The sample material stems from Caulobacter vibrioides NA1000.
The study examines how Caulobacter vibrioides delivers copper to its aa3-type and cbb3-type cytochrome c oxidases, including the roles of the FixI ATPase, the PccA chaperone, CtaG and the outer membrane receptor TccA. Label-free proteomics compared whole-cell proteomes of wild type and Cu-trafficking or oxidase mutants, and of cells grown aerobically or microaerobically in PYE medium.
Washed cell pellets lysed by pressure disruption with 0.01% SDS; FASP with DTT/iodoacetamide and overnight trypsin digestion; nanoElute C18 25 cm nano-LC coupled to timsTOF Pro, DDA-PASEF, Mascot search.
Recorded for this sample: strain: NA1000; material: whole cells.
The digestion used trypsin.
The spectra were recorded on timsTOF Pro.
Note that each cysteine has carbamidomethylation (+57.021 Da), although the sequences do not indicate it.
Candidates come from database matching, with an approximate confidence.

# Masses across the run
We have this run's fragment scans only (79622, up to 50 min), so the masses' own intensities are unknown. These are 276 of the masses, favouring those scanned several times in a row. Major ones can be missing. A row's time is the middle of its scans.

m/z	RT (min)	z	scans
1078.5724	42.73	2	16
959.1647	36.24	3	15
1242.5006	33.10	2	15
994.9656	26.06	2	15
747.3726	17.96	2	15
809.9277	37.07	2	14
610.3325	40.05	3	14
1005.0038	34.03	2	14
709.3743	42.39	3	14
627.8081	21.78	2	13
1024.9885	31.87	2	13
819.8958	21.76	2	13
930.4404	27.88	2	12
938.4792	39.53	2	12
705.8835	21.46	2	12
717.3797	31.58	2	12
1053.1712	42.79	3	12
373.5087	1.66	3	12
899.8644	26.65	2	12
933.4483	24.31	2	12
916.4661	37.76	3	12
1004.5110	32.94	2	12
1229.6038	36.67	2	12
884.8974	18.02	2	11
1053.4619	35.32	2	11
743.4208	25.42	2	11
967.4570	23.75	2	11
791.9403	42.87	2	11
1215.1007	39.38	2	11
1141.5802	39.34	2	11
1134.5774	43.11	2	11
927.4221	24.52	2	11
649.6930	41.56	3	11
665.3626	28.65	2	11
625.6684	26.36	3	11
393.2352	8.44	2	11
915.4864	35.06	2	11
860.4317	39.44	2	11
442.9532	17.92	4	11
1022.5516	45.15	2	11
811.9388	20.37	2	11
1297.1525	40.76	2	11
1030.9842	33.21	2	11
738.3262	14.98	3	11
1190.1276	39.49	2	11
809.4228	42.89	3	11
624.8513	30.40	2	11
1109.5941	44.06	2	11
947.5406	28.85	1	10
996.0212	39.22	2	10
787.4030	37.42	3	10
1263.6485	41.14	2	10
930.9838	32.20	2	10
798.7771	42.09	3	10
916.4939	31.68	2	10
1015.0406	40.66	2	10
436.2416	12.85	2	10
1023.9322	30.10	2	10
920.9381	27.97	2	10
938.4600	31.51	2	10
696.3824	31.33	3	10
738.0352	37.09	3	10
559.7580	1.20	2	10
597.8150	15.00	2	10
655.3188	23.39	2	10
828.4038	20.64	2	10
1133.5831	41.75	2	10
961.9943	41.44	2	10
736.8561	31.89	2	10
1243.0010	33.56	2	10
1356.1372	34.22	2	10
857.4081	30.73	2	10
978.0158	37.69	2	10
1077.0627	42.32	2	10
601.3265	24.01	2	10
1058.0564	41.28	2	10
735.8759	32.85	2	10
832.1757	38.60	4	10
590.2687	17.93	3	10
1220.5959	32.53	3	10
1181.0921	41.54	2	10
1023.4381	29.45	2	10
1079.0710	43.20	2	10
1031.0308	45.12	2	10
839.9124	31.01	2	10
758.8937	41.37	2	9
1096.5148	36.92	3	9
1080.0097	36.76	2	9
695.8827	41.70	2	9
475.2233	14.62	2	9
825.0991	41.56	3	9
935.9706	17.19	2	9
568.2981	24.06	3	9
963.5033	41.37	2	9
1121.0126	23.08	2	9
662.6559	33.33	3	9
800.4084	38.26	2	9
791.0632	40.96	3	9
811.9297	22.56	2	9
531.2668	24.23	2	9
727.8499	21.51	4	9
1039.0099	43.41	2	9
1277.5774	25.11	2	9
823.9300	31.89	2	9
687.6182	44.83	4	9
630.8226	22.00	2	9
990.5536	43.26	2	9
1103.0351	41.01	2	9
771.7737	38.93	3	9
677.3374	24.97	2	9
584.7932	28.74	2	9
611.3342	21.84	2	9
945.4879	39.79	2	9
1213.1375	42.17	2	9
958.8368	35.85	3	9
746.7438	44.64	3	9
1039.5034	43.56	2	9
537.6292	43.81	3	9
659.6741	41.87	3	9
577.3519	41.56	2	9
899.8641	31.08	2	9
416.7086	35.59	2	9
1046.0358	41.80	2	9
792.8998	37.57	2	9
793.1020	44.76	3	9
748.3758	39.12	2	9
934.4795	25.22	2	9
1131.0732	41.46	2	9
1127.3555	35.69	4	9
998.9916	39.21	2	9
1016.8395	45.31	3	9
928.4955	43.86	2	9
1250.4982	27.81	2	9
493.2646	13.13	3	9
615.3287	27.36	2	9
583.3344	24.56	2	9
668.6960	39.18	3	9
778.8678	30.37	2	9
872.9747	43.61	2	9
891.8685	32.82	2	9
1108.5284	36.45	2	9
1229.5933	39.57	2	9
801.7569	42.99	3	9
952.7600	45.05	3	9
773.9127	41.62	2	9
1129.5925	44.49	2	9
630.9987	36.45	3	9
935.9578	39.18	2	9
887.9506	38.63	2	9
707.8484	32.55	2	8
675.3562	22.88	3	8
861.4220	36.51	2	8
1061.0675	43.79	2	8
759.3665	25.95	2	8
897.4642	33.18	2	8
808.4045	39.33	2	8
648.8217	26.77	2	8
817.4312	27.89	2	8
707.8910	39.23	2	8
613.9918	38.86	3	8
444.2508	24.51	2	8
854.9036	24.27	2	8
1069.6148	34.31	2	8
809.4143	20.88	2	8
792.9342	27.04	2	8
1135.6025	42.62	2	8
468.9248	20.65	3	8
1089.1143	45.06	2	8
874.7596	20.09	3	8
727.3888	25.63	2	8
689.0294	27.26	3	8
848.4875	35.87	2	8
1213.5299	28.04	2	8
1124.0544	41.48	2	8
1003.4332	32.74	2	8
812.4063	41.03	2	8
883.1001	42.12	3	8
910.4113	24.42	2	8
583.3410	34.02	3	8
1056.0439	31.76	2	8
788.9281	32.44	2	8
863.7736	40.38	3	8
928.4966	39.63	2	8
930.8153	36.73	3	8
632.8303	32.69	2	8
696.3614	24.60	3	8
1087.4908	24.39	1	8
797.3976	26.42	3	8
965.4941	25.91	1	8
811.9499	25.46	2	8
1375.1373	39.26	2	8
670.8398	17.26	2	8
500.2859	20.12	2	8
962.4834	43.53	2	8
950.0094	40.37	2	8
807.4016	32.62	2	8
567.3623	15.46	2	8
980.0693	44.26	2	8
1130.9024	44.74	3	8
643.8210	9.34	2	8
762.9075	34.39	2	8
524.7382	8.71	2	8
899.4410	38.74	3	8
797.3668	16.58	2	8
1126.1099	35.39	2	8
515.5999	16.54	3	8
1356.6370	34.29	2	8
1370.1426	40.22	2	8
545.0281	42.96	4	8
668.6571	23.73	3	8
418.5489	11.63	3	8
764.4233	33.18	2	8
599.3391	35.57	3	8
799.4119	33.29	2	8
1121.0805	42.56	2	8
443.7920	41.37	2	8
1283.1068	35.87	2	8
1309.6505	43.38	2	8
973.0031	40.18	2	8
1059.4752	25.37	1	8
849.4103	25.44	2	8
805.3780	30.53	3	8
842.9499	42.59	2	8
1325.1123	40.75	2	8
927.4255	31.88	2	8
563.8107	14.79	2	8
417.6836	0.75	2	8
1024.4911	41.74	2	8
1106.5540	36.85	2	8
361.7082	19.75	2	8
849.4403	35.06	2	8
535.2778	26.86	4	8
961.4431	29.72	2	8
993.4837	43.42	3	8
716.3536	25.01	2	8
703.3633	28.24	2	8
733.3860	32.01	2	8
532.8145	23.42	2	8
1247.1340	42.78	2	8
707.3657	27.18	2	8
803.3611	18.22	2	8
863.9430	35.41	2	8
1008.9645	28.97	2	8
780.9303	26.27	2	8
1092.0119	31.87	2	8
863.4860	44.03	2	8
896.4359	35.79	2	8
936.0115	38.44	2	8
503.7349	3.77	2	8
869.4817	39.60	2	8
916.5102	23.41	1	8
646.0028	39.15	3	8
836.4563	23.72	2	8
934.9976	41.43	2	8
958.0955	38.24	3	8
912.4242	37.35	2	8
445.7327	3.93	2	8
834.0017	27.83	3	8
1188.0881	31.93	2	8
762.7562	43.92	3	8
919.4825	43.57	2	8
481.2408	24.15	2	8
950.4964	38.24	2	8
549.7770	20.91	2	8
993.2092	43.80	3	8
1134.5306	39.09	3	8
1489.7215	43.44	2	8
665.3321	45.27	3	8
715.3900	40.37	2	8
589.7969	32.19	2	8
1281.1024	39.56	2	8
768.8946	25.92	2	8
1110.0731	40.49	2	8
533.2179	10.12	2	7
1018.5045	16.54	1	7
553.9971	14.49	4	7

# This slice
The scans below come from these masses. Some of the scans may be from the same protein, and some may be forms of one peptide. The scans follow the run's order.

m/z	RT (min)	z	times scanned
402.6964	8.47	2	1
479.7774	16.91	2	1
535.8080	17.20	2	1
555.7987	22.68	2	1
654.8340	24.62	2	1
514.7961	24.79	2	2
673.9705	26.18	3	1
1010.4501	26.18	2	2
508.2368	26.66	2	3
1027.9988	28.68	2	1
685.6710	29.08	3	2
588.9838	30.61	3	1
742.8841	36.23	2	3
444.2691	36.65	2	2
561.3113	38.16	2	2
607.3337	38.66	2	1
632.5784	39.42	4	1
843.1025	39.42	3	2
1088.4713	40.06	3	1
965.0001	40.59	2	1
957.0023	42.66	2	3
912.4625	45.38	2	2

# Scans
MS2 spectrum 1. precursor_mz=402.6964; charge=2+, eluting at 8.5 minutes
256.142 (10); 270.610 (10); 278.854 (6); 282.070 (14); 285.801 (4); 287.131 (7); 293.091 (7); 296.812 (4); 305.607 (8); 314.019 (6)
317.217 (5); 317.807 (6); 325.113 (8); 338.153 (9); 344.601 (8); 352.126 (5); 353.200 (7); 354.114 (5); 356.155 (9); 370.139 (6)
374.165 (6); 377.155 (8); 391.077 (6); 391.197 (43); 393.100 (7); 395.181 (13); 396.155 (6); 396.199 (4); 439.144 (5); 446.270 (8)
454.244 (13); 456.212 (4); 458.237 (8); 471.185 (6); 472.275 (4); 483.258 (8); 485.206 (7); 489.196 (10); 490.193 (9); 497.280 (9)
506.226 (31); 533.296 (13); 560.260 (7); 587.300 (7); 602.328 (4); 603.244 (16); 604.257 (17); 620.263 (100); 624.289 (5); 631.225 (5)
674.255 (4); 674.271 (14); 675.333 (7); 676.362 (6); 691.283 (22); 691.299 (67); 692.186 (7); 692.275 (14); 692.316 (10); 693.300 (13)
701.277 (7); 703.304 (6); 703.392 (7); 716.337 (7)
Putative peptide: LANDSER - 98%
Fragment ions: y3 at 391.197, y4 at 506.226, y5 at 620.263, y6 at 691.299, y2-NH3 at 287.131, y3-NH3 at 374.165, y4-NH3 at 489.196, y5-NH3 at 603.244, y6-NH3 at 674.271

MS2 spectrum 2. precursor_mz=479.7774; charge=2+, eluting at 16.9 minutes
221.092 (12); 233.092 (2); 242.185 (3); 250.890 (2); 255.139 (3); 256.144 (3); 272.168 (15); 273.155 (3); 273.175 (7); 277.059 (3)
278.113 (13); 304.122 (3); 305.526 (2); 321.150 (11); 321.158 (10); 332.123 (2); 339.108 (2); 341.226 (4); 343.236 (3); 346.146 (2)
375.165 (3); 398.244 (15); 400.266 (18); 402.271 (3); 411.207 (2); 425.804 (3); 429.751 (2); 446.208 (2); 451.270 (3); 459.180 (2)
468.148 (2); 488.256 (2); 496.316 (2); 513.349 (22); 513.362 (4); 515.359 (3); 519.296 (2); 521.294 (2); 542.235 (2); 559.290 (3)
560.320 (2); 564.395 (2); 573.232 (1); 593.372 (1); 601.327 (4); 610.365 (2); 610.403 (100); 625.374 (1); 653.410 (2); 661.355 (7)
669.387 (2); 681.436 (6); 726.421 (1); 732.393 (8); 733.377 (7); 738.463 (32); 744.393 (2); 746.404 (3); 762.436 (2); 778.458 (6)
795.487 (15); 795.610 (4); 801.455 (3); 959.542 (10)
Putative peptide: YGGAPLKPR - 99%
Fragment ions: y2 at 272.168, y3 at 400.266, y4 at 513.349, y5 at 610.403, y6 at 681.436, y6²⁺ at 341.226, y7 at 738.463, y8 at 795.487, y8²⁺ at 398.244, b2 at 221.092, b3 at 278.113, b5 at 446.208, b6 at 559.290, y4-NH3 at 496.316, y5-NH3 at 593.372, y8-NH3 at 778.458, internal-LK at 242.185

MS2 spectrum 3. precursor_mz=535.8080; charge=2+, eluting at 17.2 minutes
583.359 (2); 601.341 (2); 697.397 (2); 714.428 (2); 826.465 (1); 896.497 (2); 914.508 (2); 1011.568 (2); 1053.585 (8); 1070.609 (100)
Putative peptide: RAEILNQAR - 90%
Fragment ions: y5 at 601.341, y6 at 714.428, y8 at 914.508, b5 at 583.359, b6 at 697.397, b8 at 896.497, parent at 1070.609

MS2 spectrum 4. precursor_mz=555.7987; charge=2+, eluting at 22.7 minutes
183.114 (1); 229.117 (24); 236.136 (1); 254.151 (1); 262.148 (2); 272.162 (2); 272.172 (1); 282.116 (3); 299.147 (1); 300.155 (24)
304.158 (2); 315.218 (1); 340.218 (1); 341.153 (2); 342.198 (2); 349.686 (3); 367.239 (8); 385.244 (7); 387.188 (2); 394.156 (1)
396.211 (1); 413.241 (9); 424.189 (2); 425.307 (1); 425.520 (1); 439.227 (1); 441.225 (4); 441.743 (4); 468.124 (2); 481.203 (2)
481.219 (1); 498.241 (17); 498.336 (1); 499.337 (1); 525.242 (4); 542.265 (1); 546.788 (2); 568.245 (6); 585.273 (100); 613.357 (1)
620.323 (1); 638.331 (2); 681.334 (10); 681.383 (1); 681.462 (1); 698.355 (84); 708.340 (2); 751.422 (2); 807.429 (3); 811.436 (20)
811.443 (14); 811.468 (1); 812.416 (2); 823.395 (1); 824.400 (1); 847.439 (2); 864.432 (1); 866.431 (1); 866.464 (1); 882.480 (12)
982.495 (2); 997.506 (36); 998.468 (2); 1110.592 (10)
Putative peptide: IDALISGHER - 99%
Fragment ions: y2 at 304.158, y3 at 441.225, y4 at 498.241, y5 at 585.273, y6 at 698.355, y6²⁺ at 349.686, y7 at 811.443, y8 at 882.480, y8²⁺ at 441.743, y9 at 997.506, b2 at 229.117, b3 at 300.155, b4 at 413.241, b6 at 613.357, b8 at 807.429, y3-NH3 at 424.189, y4-NH3 at 481.219, y5-NH3 at 568.245, y6-NH3 at 681.334, a3 at 272.162, a4 at 385.244, parent-H2O²⁺ at 546.788, parent at 1110.592

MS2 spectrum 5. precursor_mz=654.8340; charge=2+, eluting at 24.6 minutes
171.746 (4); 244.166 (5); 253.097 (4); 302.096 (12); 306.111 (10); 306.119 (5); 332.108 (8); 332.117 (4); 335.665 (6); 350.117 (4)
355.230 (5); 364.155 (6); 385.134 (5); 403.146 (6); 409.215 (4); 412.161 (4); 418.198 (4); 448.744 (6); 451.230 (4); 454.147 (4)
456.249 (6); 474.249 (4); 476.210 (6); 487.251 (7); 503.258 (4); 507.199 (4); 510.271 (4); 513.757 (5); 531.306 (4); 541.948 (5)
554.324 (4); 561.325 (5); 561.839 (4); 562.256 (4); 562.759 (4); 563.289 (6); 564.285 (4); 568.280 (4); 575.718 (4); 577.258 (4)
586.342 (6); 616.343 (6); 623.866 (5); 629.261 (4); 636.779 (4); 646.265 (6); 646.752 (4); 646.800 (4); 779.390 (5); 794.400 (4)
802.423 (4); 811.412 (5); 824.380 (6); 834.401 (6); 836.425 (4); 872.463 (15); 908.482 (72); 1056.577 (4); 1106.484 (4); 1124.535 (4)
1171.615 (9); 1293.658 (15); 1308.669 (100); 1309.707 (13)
Putative peptide: HDALAGQLEAAGR - 90%
Fragment ions: y5 at 503.258, y6 at 616.343, y9 at 872.463, y11 at 1056.577, y12 at 1171.615, b2 at 253.097, b3-H2O at 306.119, parent at 1308.669

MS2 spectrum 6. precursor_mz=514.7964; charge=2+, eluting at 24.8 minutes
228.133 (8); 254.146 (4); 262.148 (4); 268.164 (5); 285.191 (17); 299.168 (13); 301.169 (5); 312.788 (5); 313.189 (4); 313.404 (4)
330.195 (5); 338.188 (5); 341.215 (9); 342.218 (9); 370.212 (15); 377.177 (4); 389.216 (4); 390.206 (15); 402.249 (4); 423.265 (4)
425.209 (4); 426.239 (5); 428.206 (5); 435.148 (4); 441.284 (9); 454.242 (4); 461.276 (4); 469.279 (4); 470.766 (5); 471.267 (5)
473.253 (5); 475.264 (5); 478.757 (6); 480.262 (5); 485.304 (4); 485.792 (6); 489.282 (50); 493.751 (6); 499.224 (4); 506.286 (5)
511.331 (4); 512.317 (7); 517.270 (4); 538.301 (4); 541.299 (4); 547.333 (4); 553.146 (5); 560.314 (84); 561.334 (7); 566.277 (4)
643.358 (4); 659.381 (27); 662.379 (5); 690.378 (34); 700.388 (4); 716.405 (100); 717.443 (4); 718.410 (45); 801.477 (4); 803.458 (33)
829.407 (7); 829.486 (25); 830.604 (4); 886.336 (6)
Putative peptide: AGALGVAVSQR - 99%
Fragment ions: y3 at 390.206, y4 at 489.282, y5 at 560.314, y6 at 659.381, y6²⁺ at 330.195, y7 at 716.405, y8 at 829.486, b4 at 313.189, b5 at 370.212, b6 at 469.279, y4-H2O at 471.267, y10-NH3²⁺ at 470.766, a4 at 285.191, a6 at 441.284, parent-NH3²⁺ at 506.286, internal-GVA at 228.133
Probably mixed in: SHLSLIDSR [z=2] - y3 at 377.177, b5 at 538.301, y6 at 690.378, y7 at 803.458

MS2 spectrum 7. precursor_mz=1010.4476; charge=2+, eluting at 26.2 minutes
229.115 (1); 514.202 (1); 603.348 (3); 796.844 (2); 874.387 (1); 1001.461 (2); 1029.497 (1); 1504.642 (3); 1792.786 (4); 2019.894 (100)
Putative peptide: IDSLSEGECHSSDLESVR - 60%
Fragment ions: y5 at 603.348, y9 at 1029.497, y13 at 1504.642, b2 at 229.115, parent-H2O²⁺ at 1001.461, parent at 2019.894

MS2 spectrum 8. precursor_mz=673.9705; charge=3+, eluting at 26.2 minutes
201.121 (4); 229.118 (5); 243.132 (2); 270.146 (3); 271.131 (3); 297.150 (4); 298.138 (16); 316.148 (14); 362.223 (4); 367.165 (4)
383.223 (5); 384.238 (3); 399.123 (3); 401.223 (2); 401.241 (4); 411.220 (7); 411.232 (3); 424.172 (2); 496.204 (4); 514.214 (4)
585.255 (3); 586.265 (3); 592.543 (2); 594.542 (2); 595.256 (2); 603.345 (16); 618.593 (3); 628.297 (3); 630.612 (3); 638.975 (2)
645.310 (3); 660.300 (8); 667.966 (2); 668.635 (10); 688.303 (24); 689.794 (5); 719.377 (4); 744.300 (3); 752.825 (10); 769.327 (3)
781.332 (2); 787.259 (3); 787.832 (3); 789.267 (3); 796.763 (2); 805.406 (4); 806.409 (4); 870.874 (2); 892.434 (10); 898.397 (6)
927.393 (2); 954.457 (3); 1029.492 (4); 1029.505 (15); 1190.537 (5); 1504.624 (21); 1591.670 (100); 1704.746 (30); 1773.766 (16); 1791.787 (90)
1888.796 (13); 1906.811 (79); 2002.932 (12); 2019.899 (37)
Putative peptide: IDSLSEGECHSSDLESVR - 99%
Fragment ions: y5 at 603.345, y7 at 805.406, y8 at 892.434, y9 at 1029.492, y10²⁺ at 595.256, y12²⁺ at 688.303, y13 at 1504.624, y13²⁺ at 752.825, y14 at 1591.670, y15 at 1704.746, y16 at 1791.787, y17 at 1906.811, b2 at 229.118, b3 at 316.148, b6 at 645.310, y10-H2O²⁺ at 586.265, y13-NH3²⁺ at 744.300, y14-NH3²⁺ at 787.832, y16-H2O at 1773.766, y17-H2O at 1888.796, b3-H2O at 298.138, b4-H2O at 411.220, a2 at 201.121, parent-H2O³⁺ at 667.966, parent at 2019.899, internal-LE at 243.132, y7 isotope at 806.409

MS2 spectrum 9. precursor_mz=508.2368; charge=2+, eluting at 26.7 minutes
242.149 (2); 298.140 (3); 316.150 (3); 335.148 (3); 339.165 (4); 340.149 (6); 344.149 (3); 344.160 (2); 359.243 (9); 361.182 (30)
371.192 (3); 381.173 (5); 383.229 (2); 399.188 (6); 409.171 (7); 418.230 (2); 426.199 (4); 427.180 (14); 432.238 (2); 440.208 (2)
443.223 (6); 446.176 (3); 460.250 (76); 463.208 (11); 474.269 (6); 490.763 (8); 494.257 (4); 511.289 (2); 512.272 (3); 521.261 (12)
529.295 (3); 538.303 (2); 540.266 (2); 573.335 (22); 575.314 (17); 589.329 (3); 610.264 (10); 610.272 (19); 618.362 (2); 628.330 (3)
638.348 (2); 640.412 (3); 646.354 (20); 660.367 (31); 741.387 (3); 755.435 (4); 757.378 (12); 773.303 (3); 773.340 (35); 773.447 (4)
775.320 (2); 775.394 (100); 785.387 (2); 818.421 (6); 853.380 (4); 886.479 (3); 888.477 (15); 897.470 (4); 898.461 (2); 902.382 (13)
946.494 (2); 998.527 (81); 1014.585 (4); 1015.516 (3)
Putative peptide: LEYFQCR - 90%
Fragment ions: y2 at 335.148, y3 at 463.208, y4 at 610.272, y5 at 773.340, y6 at 902.382
Probably mixed in: QLDSIVGER [z=2] - b2 at 242.149, y3 at 361.182, y4 at 460.250, y5 at 573.335, y6 at 660.367, y7 at 775.394, y8 at 888.477

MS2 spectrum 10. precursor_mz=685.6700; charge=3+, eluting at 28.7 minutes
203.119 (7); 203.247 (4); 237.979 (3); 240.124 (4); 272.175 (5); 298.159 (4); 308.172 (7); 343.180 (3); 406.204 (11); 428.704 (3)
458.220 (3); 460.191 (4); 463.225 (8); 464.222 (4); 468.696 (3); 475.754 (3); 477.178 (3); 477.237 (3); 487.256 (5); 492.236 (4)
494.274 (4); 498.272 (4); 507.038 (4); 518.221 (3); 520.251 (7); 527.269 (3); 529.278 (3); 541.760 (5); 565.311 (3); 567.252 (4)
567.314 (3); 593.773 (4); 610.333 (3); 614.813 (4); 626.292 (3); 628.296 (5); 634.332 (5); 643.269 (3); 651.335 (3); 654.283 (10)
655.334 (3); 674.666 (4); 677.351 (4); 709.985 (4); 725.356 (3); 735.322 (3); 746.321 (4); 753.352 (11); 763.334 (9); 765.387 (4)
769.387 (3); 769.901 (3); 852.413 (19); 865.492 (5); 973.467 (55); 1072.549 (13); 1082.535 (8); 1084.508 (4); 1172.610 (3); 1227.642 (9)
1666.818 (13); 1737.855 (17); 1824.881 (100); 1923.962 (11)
Putative peptide: MVSAEASAHVVPLENGGGSSR - 99%
Fragment ions: y4 at 406.204, y5 at 463.225, y6 at 520.251, y8 at 763.334, y10 at 973.467, y11 at 1072.549, y16²⁺ at 769.387, y17 at 1666.818, y18 at 1737.855, y19 at 1824.881, y20 at 1923.962, b5 at 518.221, b10²⁺ at 492.236, b11 at 1082.535, b11²⁺ at 541.760, y15-NH3²⁺ at 725.356, a2 at 203.119, internal-AHV at 308.172

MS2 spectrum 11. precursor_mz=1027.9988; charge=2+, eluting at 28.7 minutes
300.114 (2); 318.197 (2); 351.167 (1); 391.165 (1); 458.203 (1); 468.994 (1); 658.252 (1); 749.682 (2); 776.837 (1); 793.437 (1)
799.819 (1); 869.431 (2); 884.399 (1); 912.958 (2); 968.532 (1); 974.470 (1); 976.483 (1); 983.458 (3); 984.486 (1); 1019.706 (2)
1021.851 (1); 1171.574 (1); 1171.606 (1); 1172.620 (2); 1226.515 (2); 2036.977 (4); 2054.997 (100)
Putative peptide: MVSAEASAHVVPLENGGGSSR - 60%
Fragment ions: y12 at 1171.606, y18²⁺ at 869.431, y19²⁺ at 912.958, b9 at 884.399, b10 at 983.458, parent at 2054.997

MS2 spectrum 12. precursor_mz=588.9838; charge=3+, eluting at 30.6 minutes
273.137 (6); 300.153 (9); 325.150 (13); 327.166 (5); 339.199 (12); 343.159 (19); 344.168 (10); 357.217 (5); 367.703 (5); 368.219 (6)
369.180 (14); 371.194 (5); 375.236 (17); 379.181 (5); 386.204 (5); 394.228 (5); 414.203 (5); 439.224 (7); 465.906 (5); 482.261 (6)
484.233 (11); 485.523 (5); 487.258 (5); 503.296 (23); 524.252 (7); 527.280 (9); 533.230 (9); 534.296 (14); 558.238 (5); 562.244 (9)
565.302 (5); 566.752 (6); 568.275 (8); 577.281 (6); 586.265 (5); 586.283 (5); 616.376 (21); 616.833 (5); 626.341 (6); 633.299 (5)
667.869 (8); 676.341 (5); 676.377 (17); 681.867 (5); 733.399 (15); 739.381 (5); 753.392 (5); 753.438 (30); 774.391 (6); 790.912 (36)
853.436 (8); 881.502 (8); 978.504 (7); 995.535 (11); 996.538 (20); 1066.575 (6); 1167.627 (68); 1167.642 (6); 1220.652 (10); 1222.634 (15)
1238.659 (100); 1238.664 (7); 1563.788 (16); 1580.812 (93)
Putative peptide: AIDNLATANQHIQSLR - 99%
Fragment ions: y3 at 375.236, y4 at 503.296, y5 at 616.376, y6 at 753.438, y7 at 881.502, y8 at 995.535, y9 at 1066.575, y10 at 1167.627, y11 at 1238.659, y12²⁺ at 676.377, y13²⁺ at 733.399, y14 at 1580.812, y14²⁺ at 790.912, y15³⁺ at 565.302, b3 at 300.153, b4 at 414.203, b5 at 527.280, b14²⁺ at 739.381, y6-H2O²⁺ at 368.219, y8-NH3 at 978.504, y11-H2O at 1220.652, y12-NH3²⁺ at 667.869, y14-NH3 at 1563.788, a4 at 386.204, internal-IDN at 343.159

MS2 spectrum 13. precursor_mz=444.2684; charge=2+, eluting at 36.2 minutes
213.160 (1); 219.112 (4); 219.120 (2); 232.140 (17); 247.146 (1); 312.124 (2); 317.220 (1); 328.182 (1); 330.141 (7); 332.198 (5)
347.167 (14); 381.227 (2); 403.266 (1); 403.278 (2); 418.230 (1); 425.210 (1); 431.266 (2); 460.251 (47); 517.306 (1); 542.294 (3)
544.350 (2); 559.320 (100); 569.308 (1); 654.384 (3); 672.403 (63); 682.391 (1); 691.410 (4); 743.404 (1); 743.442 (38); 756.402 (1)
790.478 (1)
Putative peptide: SKLVLDGR - 99%
Fragment ions: y2 at 232.140, y3 at 347.167, y4 at 460.251, y5 at 559.320, y6 at 672.403, y3-NH3 at 330.141, y5-NH3 at 542.294, internal-LV at 213.160

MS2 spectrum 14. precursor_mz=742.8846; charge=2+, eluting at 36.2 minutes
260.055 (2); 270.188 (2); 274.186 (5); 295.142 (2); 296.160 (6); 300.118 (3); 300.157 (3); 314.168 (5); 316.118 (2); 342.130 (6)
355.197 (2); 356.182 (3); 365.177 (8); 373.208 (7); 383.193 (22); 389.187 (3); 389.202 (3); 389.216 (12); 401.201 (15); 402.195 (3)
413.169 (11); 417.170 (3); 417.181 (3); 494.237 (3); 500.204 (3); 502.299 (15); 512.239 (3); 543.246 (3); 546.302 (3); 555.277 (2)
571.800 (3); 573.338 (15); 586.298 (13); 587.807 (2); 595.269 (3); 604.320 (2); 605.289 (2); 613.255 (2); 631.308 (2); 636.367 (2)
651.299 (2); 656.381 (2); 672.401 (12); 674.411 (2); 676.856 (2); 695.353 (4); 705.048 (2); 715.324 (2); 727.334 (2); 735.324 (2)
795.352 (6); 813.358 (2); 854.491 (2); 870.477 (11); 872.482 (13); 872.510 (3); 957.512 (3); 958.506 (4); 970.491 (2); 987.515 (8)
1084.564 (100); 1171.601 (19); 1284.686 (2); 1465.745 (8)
Putative peptide: EALSPDEAVALDVR - 99%
Fragment ions: y2 at 274.186, y3 at 389.216, y4 at 502.299, y5 at 573.338, y6 at 672.401, y8 at 872.482, y9 at 987.515, y10 at 1084.564, y11 at 1171.601, y11²⁺ at 586.298, y12 at 1284.686, b3 at 314.168, b4 at 401.201, b8 at 813.358, y9-NH3 at 970.491, b3-H2O at 296.160, b4-H2O at 383.193, b6-H2O at 595.269, b8-H2O at 795.352, a4 at 373.208, internal-SPD at 300.118, internal-EAV at 300.157, internal-PDE at 342.130, internal-PDEA at 413.169, internal-PDEAV at 512.239

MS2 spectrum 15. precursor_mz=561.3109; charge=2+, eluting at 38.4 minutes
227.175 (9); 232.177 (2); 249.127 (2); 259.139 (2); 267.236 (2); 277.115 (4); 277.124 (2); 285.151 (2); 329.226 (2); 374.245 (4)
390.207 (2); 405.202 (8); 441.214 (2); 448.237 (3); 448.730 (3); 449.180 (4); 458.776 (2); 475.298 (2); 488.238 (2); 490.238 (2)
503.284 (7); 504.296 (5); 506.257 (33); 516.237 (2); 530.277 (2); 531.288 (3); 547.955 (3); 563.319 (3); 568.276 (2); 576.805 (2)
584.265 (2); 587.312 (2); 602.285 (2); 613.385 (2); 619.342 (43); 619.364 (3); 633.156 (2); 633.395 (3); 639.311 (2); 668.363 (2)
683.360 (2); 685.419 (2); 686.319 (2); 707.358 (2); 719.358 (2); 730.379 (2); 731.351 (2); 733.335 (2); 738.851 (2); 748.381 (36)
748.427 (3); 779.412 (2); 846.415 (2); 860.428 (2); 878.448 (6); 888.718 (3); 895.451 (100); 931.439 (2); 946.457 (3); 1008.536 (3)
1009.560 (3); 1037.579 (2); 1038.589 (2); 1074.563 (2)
Putative peptide: LIFEITETR - 99%
Fragment ions: y3 at 405.202, y4 at 506.257, y5 at 619.342, y6 at 748.381, y7 at 895.451, y7²⁺ at 448.237, y8 at 1008.536, b2 at 227.175, b3 at 374.245, b4 at 503.284, y2-NH3 at 259.139, y4-H2O at 488.238, y6-H2O at 730.379, y6-NH3 at 731.351

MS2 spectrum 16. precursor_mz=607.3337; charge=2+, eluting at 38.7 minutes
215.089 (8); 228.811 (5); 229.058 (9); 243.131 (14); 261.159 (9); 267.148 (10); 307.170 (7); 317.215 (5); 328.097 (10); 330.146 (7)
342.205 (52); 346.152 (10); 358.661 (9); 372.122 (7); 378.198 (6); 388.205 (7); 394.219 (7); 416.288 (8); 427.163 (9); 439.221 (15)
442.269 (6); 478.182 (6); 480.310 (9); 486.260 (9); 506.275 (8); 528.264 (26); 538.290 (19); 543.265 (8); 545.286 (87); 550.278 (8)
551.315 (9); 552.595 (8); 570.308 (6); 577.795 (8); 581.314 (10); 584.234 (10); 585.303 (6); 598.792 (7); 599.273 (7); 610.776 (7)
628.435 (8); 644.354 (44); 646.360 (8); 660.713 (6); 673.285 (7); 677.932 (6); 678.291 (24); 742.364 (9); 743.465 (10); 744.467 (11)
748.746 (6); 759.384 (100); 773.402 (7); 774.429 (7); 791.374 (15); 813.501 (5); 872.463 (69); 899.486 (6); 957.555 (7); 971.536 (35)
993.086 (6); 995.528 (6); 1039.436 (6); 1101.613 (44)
Putative peptide: IEVLDVPAMAR - 99%
Fragment ions: y5 at 545.286, y6 at 644.354, y7 at 759.384, y8 at 872.463, y9 at 971.536, b2 at 243.131, b3 at 342.205, b5 at 570.308, y5-NH3 at 528.264, y7-NH3 at 742.364
Probably mixed in: ISGDVDVLVLGK [z=2] - y4 at 416.288, y6 at 628.435, y7 at 743.465, y9 at 957.555, y11 at 1101.613

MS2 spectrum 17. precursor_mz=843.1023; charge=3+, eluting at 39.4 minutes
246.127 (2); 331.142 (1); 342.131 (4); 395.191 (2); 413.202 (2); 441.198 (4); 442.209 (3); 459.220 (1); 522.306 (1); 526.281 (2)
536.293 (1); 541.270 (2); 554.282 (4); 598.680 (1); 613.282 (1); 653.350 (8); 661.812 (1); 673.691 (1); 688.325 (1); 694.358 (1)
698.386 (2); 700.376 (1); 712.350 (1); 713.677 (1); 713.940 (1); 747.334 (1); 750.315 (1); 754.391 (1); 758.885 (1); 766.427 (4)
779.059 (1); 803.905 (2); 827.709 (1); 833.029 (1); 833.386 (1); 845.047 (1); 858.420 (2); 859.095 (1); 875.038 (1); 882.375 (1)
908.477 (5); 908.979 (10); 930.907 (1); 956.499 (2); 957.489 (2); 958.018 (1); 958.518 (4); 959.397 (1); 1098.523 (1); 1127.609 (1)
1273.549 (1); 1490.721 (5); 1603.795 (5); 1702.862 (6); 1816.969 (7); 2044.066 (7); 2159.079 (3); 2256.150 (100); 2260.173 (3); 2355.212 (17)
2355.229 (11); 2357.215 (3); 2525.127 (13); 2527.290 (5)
Putative peptide: ATVPDEVIVLPAHNDPFEGLHTR - 99%
Fragment ions: y8 at 956.499, y11²⁺ at 661.812, y13 at 1490.721, y14 at 1603.795, y15 at 1702.862, y17²⁺ at 958.018, y18 at 2044.066, y19 at 2159.079, y20 at 2256.150, y21 at 2355.212, b6 at 613.282, b7 at 712.350, b17²⁺ at 908.477, y6-H2O at 694.358, y12-H2O²⁺ at 688.325, parent at 2527.290, internal-PDE at 342.131, internal-TVPD at 413.202, internal-VPDE at 441.198, internal-PDEVI at 554.282, internal-PDEVIV at 653.350, b17²⁺ isotope at 908.979

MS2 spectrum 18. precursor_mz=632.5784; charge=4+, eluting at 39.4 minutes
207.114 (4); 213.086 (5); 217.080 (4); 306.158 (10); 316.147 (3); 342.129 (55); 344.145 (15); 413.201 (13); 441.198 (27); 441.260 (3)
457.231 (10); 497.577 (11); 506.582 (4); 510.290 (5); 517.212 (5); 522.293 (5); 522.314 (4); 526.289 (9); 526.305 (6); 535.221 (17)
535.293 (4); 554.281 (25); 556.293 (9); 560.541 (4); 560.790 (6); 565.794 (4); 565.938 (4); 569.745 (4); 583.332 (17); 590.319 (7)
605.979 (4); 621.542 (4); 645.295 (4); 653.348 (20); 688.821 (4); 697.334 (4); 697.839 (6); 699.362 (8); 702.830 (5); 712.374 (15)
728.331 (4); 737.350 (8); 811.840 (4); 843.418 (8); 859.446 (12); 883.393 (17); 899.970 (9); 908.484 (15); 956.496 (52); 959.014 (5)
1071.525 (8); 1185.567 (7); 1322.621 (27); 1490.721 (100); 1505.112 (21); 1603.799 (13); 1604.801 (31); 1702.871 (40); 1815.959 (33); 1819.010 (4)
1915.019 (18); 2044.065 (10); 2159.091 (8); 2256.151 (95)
The same neutral mass as scan 17, in a different charge state and at about the same time. The peaks in common include that scan's y8, y13, y14, y15, y18, y19 and y20.
Putative peptide: ATVPDEVIVLPAHNDPFEGLHTR - 99%
Fragment ions: y3²⁺ at 207.114, y4 at 526.305, y5 at 583.332, y6 at 712.374, y7 at 859.446, y8 at 956.496, y9 at 1071.525, y10 at 1185.567, y11 at 1322.621, y12²⁺ at 697.334, y13 at 1490.721, y13³⁺ at 497.577, y14 at 1603.799, y15 at 1702.871, y17 at 1915.019, y18 at 2044.065, y19 at 2159.091, y20 at 2256.151, y12-NH3²⁺ at 688.821, y13-NH3²⁺ at 737.350, y15-NH3²⁺ at 843.418, internal-PD at 213.086, internal-PAH at 306.158, internal-PDE at 342.129, internal-DEV at 344.145, internal-TVPD at 413.201, internal-VPDE at 441.198, internal-DEVI at 457.231, internal-PDEVI at 554.281, internal-PDEVIV at 653.348, y12²⁺ isotope at 697.839

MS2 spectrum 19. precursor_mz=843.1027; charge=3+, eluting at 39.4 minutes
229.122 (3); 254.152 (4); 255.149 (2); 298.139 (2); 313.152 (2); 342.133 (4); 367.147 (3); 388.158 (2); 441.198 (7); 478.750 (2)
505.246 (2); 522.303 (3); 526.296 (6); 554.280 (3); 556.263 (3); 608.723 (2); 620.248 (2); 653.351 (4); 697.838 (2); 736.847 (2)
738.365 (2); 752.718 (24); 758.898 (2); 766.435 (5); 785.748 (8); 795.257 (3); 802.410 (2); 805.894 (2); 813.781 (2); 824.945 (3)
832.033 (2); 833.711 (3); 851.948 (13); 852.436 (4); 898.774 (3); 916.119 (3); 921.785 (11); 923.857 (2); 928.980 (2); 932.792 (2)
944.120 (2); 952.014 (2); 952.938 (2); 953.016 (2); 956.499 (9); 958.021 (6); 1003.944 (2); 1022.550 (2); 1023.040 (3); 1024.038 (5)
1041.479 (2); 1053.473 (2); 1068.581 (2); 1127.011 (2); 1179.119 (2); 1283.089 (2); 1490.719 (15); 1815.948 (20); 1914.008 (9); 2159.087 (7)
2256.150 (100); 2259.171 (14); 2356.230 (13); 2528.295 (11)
Same precursor as scan 17 and at about the same time. Recurring here: scan 17's y8, y13, y17²⁺, y19 and y20.
Putative peptide: ATVPDEVIVLPAHNDPFEGLHTR - 90%
Fragment ions: y8 at 956.499, y8²⁺ at 478.750, y13 at 1490.719, y14²⁺ at 802.410, y15²⁺ at 851.948, y17²⁺ at 958.021, y18²⁺ at 1022.550, y19 at 2159.087, y20 at 2256.150, y20³⁺ at 752.718, y21³⁺ at 785.748, b17 at 1815.948, y4-NH3²⁺ at 255.149, y13-H2O²⁺ at 736.847, b3-H2O at 254.152, internal-EV at 229.122, internal-PDE at 342.133, internal-VPDE at 441.198, internal-PDEVIV at 653.351

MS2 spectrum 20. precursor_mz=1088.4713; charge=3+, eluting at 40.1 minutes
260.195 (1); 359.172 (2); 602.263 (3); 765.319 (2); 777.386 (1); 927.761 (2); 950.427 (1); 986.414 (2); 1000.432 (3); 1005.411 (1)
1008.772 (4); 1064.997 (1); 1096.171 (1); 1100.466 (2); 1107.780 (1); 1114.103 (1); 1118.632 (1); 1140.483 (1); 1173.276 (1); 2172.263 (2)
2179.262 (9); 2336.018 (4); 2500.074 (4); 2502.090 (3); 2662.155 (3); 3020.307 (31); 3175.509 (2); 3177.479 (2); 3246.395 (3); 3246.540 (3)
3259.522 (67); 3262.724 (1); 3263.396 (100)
Putative peptide: NEPNFYYGPTAEAFGHSGWGGSCAFADPTR - 60%
Fragment ions: y7 at 777.386, y23 at 2336.018, y25 at 2662.155, y28 at 3020.307, b5 at 602.263, b6 at 765.319, parent at 3263.396

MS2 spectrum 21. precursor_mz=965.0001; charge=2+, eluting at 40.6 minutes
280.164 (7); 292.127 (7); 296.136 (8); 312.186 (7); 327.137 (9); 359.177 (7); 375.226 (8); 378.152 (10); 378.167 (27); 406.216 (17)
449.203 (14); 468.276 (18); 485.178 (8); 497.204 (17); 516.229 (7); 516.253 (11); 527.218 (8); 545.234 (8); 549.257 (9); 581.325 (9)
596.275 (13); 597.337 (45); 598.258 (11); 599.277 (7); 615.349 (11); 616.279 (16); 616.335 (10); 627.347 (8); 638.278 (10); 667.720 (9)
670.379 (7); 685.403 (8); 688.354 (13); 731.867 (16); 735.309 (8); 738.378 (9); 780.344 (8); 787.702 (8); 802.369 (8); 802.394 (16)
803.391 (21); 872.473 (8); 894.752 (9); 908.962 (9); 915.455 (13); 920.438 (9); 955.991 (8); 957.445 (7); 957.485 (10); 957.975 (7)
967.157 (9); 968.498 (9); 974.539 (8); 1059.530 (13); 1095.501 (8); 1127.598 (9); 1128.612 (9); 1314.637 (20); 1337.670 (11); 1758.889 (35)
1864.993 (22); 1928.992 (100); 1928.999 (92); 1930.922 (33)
Putative peptide: GLPISFPGTTGVPAPM[+15.9949]TGGR - 90%
Fragment ions: y8 at 802.394, y11 at 1059.530, y14 at 1314.637, y18 at 1758.889, b5 at 468.276, b6 at 615.349, b12 at 1127.598, y6-H2O at 616.279, b6-H2O at 597.337, parent-H2O²⁺ at 955.991, parent at 1928.992

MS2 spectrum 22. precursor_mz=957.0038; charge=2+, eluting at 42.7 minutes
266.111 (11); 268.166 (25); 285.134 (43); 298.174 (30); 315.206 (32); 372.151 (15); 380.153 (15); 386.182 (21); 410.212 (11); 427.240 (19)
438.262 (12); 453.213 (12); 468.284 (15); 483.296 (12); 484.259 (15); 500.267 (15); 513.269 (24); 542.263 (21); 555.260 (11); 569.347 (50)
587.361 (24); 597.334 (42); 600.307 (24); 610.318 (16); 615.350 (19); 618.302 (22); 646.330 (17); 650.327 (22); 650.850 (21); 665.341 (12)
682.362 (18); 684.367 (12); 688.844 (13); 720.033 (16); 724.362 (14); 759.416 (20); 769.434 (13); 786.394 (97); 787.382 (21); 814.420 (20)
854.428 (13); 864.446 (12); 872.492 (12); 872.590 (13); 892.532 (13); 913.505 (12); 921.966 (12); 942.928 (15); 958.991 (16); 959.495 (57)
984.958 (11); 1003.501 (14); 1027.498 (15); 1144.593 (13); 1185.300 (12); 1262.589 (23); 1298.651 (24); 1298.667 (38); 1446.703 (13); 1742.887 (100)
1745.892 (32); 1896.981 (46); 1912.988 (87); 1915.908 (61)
Relative to scan 21, this peptide measures about 15.99 Da lighter. Shared peaks include that scan's b5 and b6. Moved by the same mass: that scan's y8 to 786.394, y14 to 1298.651, y18 to 1742.887.
Putative peptide: GLPISFPGTTGVPAPMTGGR - 90%
Fragment ions: y6 at 618.302, y8 at 786.394, y12 at 1144.593, y14 at 1298.651, y18 at 1742.887, b3 at 268.166, b5 at 468.284, b6 at 615.350, b8 at 769.434, y11-H2O²⁺ at 513.269, y17-H2O²⁺ at 814.420, b6-H2O at 597.334, a6 at 587.361, parent at 1912.988, internal-PAPMTG at 555.260

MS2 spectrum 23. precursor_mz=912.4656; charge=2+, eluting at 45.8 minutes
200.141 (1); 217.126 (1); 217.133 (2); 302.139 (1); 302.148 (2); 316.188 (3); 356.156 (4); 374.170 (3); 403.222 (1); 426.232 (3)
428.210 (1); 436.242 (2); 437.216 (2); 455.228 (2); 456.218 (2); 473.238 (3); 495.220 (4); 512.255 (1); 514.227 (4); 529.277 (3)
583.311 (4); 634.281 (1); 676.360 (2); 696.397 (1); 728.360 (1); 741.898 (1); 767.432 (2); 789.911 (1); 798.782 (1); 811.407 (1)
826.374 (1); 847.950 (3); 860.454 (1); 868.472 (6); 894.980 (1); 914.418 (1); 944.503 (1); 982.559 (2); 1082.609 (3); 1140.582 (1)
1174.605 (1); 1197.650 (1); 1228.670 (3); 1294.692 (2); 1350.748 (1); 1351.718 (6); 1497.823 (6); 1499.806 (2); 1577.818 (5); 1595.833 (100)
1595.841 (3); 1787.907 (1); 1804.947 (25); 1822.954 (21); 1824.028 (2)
Putative peptide: EVPFGPDTLTALFSTTK - 90%
Fragment ions: y4 at 436.242, y5 at 583.311, y6 at 696.397, y7 at 767.432, y8 at 868.472, y10 at 1082.609, y11 at 1197.650, y12 at 1294.692, y13 at 1351.718, y13²⁺ at 676.360, y15 at 1595.833, y16²⁺ at 847.950, b4 at 473.238, y8-NH3²⁺ at 426.232, y15-H2O at 1577.818, y15-NH3²⁺ at 789.911, b4-H2O at 455.228, b5-H2O at 512.255, internal-TLT at 316.188, internal-PFGPD at 514.227

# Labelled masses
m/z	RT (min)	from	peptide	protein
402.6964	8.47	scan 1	LANDSER	PAS-containing EAL phosphodiesterase (A0A0H3C782)
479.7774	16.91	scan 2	YGGAPLKPR	alpha-L-rhamnosidase (A0A0H3C8G4)
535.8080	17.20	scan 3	RAEILNQAR	TetR-family transcriptional regulator (A0A0H3C524)
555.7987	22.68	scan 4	IDALISGHER	Zinc metallohydrolase, glyoxalase II family (A0A0H3C3I8)
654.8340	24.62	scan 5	HDALAGQLEAAGR	pepA
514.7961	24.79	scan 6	AGALGVAVSQR	PAS-containing EAL phosphodiesterase (A0A0H3C782)
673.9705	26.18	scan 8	IDSLSEGECHSSDLESVR	TetR-family transcriptional regulator (A0A0H3C524)
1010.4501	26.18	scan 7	IDSLSEGECHSSDLESVR (uncertain)	TetR-family transcriptional regulator (A0A0H3C524), if the peptide is right
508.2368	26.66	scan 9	LEYFQCR	Zinc metallohydrolase, glyoxalase II family (A0A0H3C3I8)
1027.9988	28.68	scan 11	MVSAEASAHVVPLENGGGSSR (uncertain)	PAS-containing EAL phosphodiesterase (A0A0H3C782), if the peptide is right
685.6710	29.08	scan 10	MVSAEASAHVVPLENGGGSSR	PAS-containing EAL phosphodiesterase (A0A0H3C782)
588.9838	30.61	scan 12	AIDNLATANQHIQSLR	PAS-containing EAL phosphodiesterase (A0A0H3C782)
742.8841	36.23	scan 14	EALSPDEAVALDVR	PAS-containing EAL phosphodiesterase (A0A0H3C782)
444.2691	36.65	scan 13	SKLVLDGR	alpha-L-rhamnosidase (A0A0H3C8G4)
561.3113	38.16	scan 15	LIFEITETR	PAS-containing EAL phosphodiesterase (A0A0H3C782)
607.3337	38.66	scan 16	IEVLDVPAMAR	pepA
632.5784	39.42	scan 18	ATVPDEVIVLPAHNDPFEGLHTR	Zinc metallohydrolase, glyoxalase II family (A0A0H3C3I8)
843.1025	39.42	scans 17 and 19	ATVPDEVIVLPAHNDPFEGLHTR	Zinc metallohydrolase, glyoxalase II family (A0A0H3C3I8)
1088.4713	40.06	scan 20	NEPNFYYGPTAEAFGHSGWGGSCAFADPTR (uncertain)	Beta-lactamase class C family protein (A0A0H3C4U3), if the peptide is right
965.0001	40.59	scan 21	GLPISFPGTTGVPAPM[+15.9949]TGGR	anmK
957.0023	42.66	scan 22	GLPISFPGTTGVPAPMTGGR	anmK
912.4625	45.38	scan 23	EVPFGPDTLTALFSTTK	Beta-lactamase class C family protein (A0A0H3C4U3) (or a close relative)

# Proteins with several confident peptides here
- Scans 1, 6, 10, 12, 14 and 15: 6 peptides of PAS-containing EAL phosphodiesterase (CCNA_01140, A0A0H3C782). These scans cover residues 162-175, 218-238, 278-288, 348-354 and 390-414 of its 535 residues. Scan 11 may belong here too.
- Scans 2 and 13: 2 peptides of alpha-L-rhamnosidase (CCNA_01029, A0A0H3C8G4). These scans cover residues 102-110 and 203-210 of its 1027 residues.
- Scans 3 and 8: 2 peptides of TetR-family transcriptional regulator (CCNA_00337, A0A0H3C524). These scans cover residues 78-86 and 194-211 of its 236 residues. Scan 7 may belong here too.
- Scans 4, 9, 17, 18 and 19: 3 peptides of Zinc metallohydrolase, glyoxalase II family (CCNA_00399, A0A0H3C3I8). These scans cover residues 130-136 and 262-294 of its 365 residues.
- Scans 5 and 16: 2 peptides of Probable cytosol aminopeptidase (pepA, A0A0H3C759). These scans cover residues 244-254 and 424-436 of its 537 residues.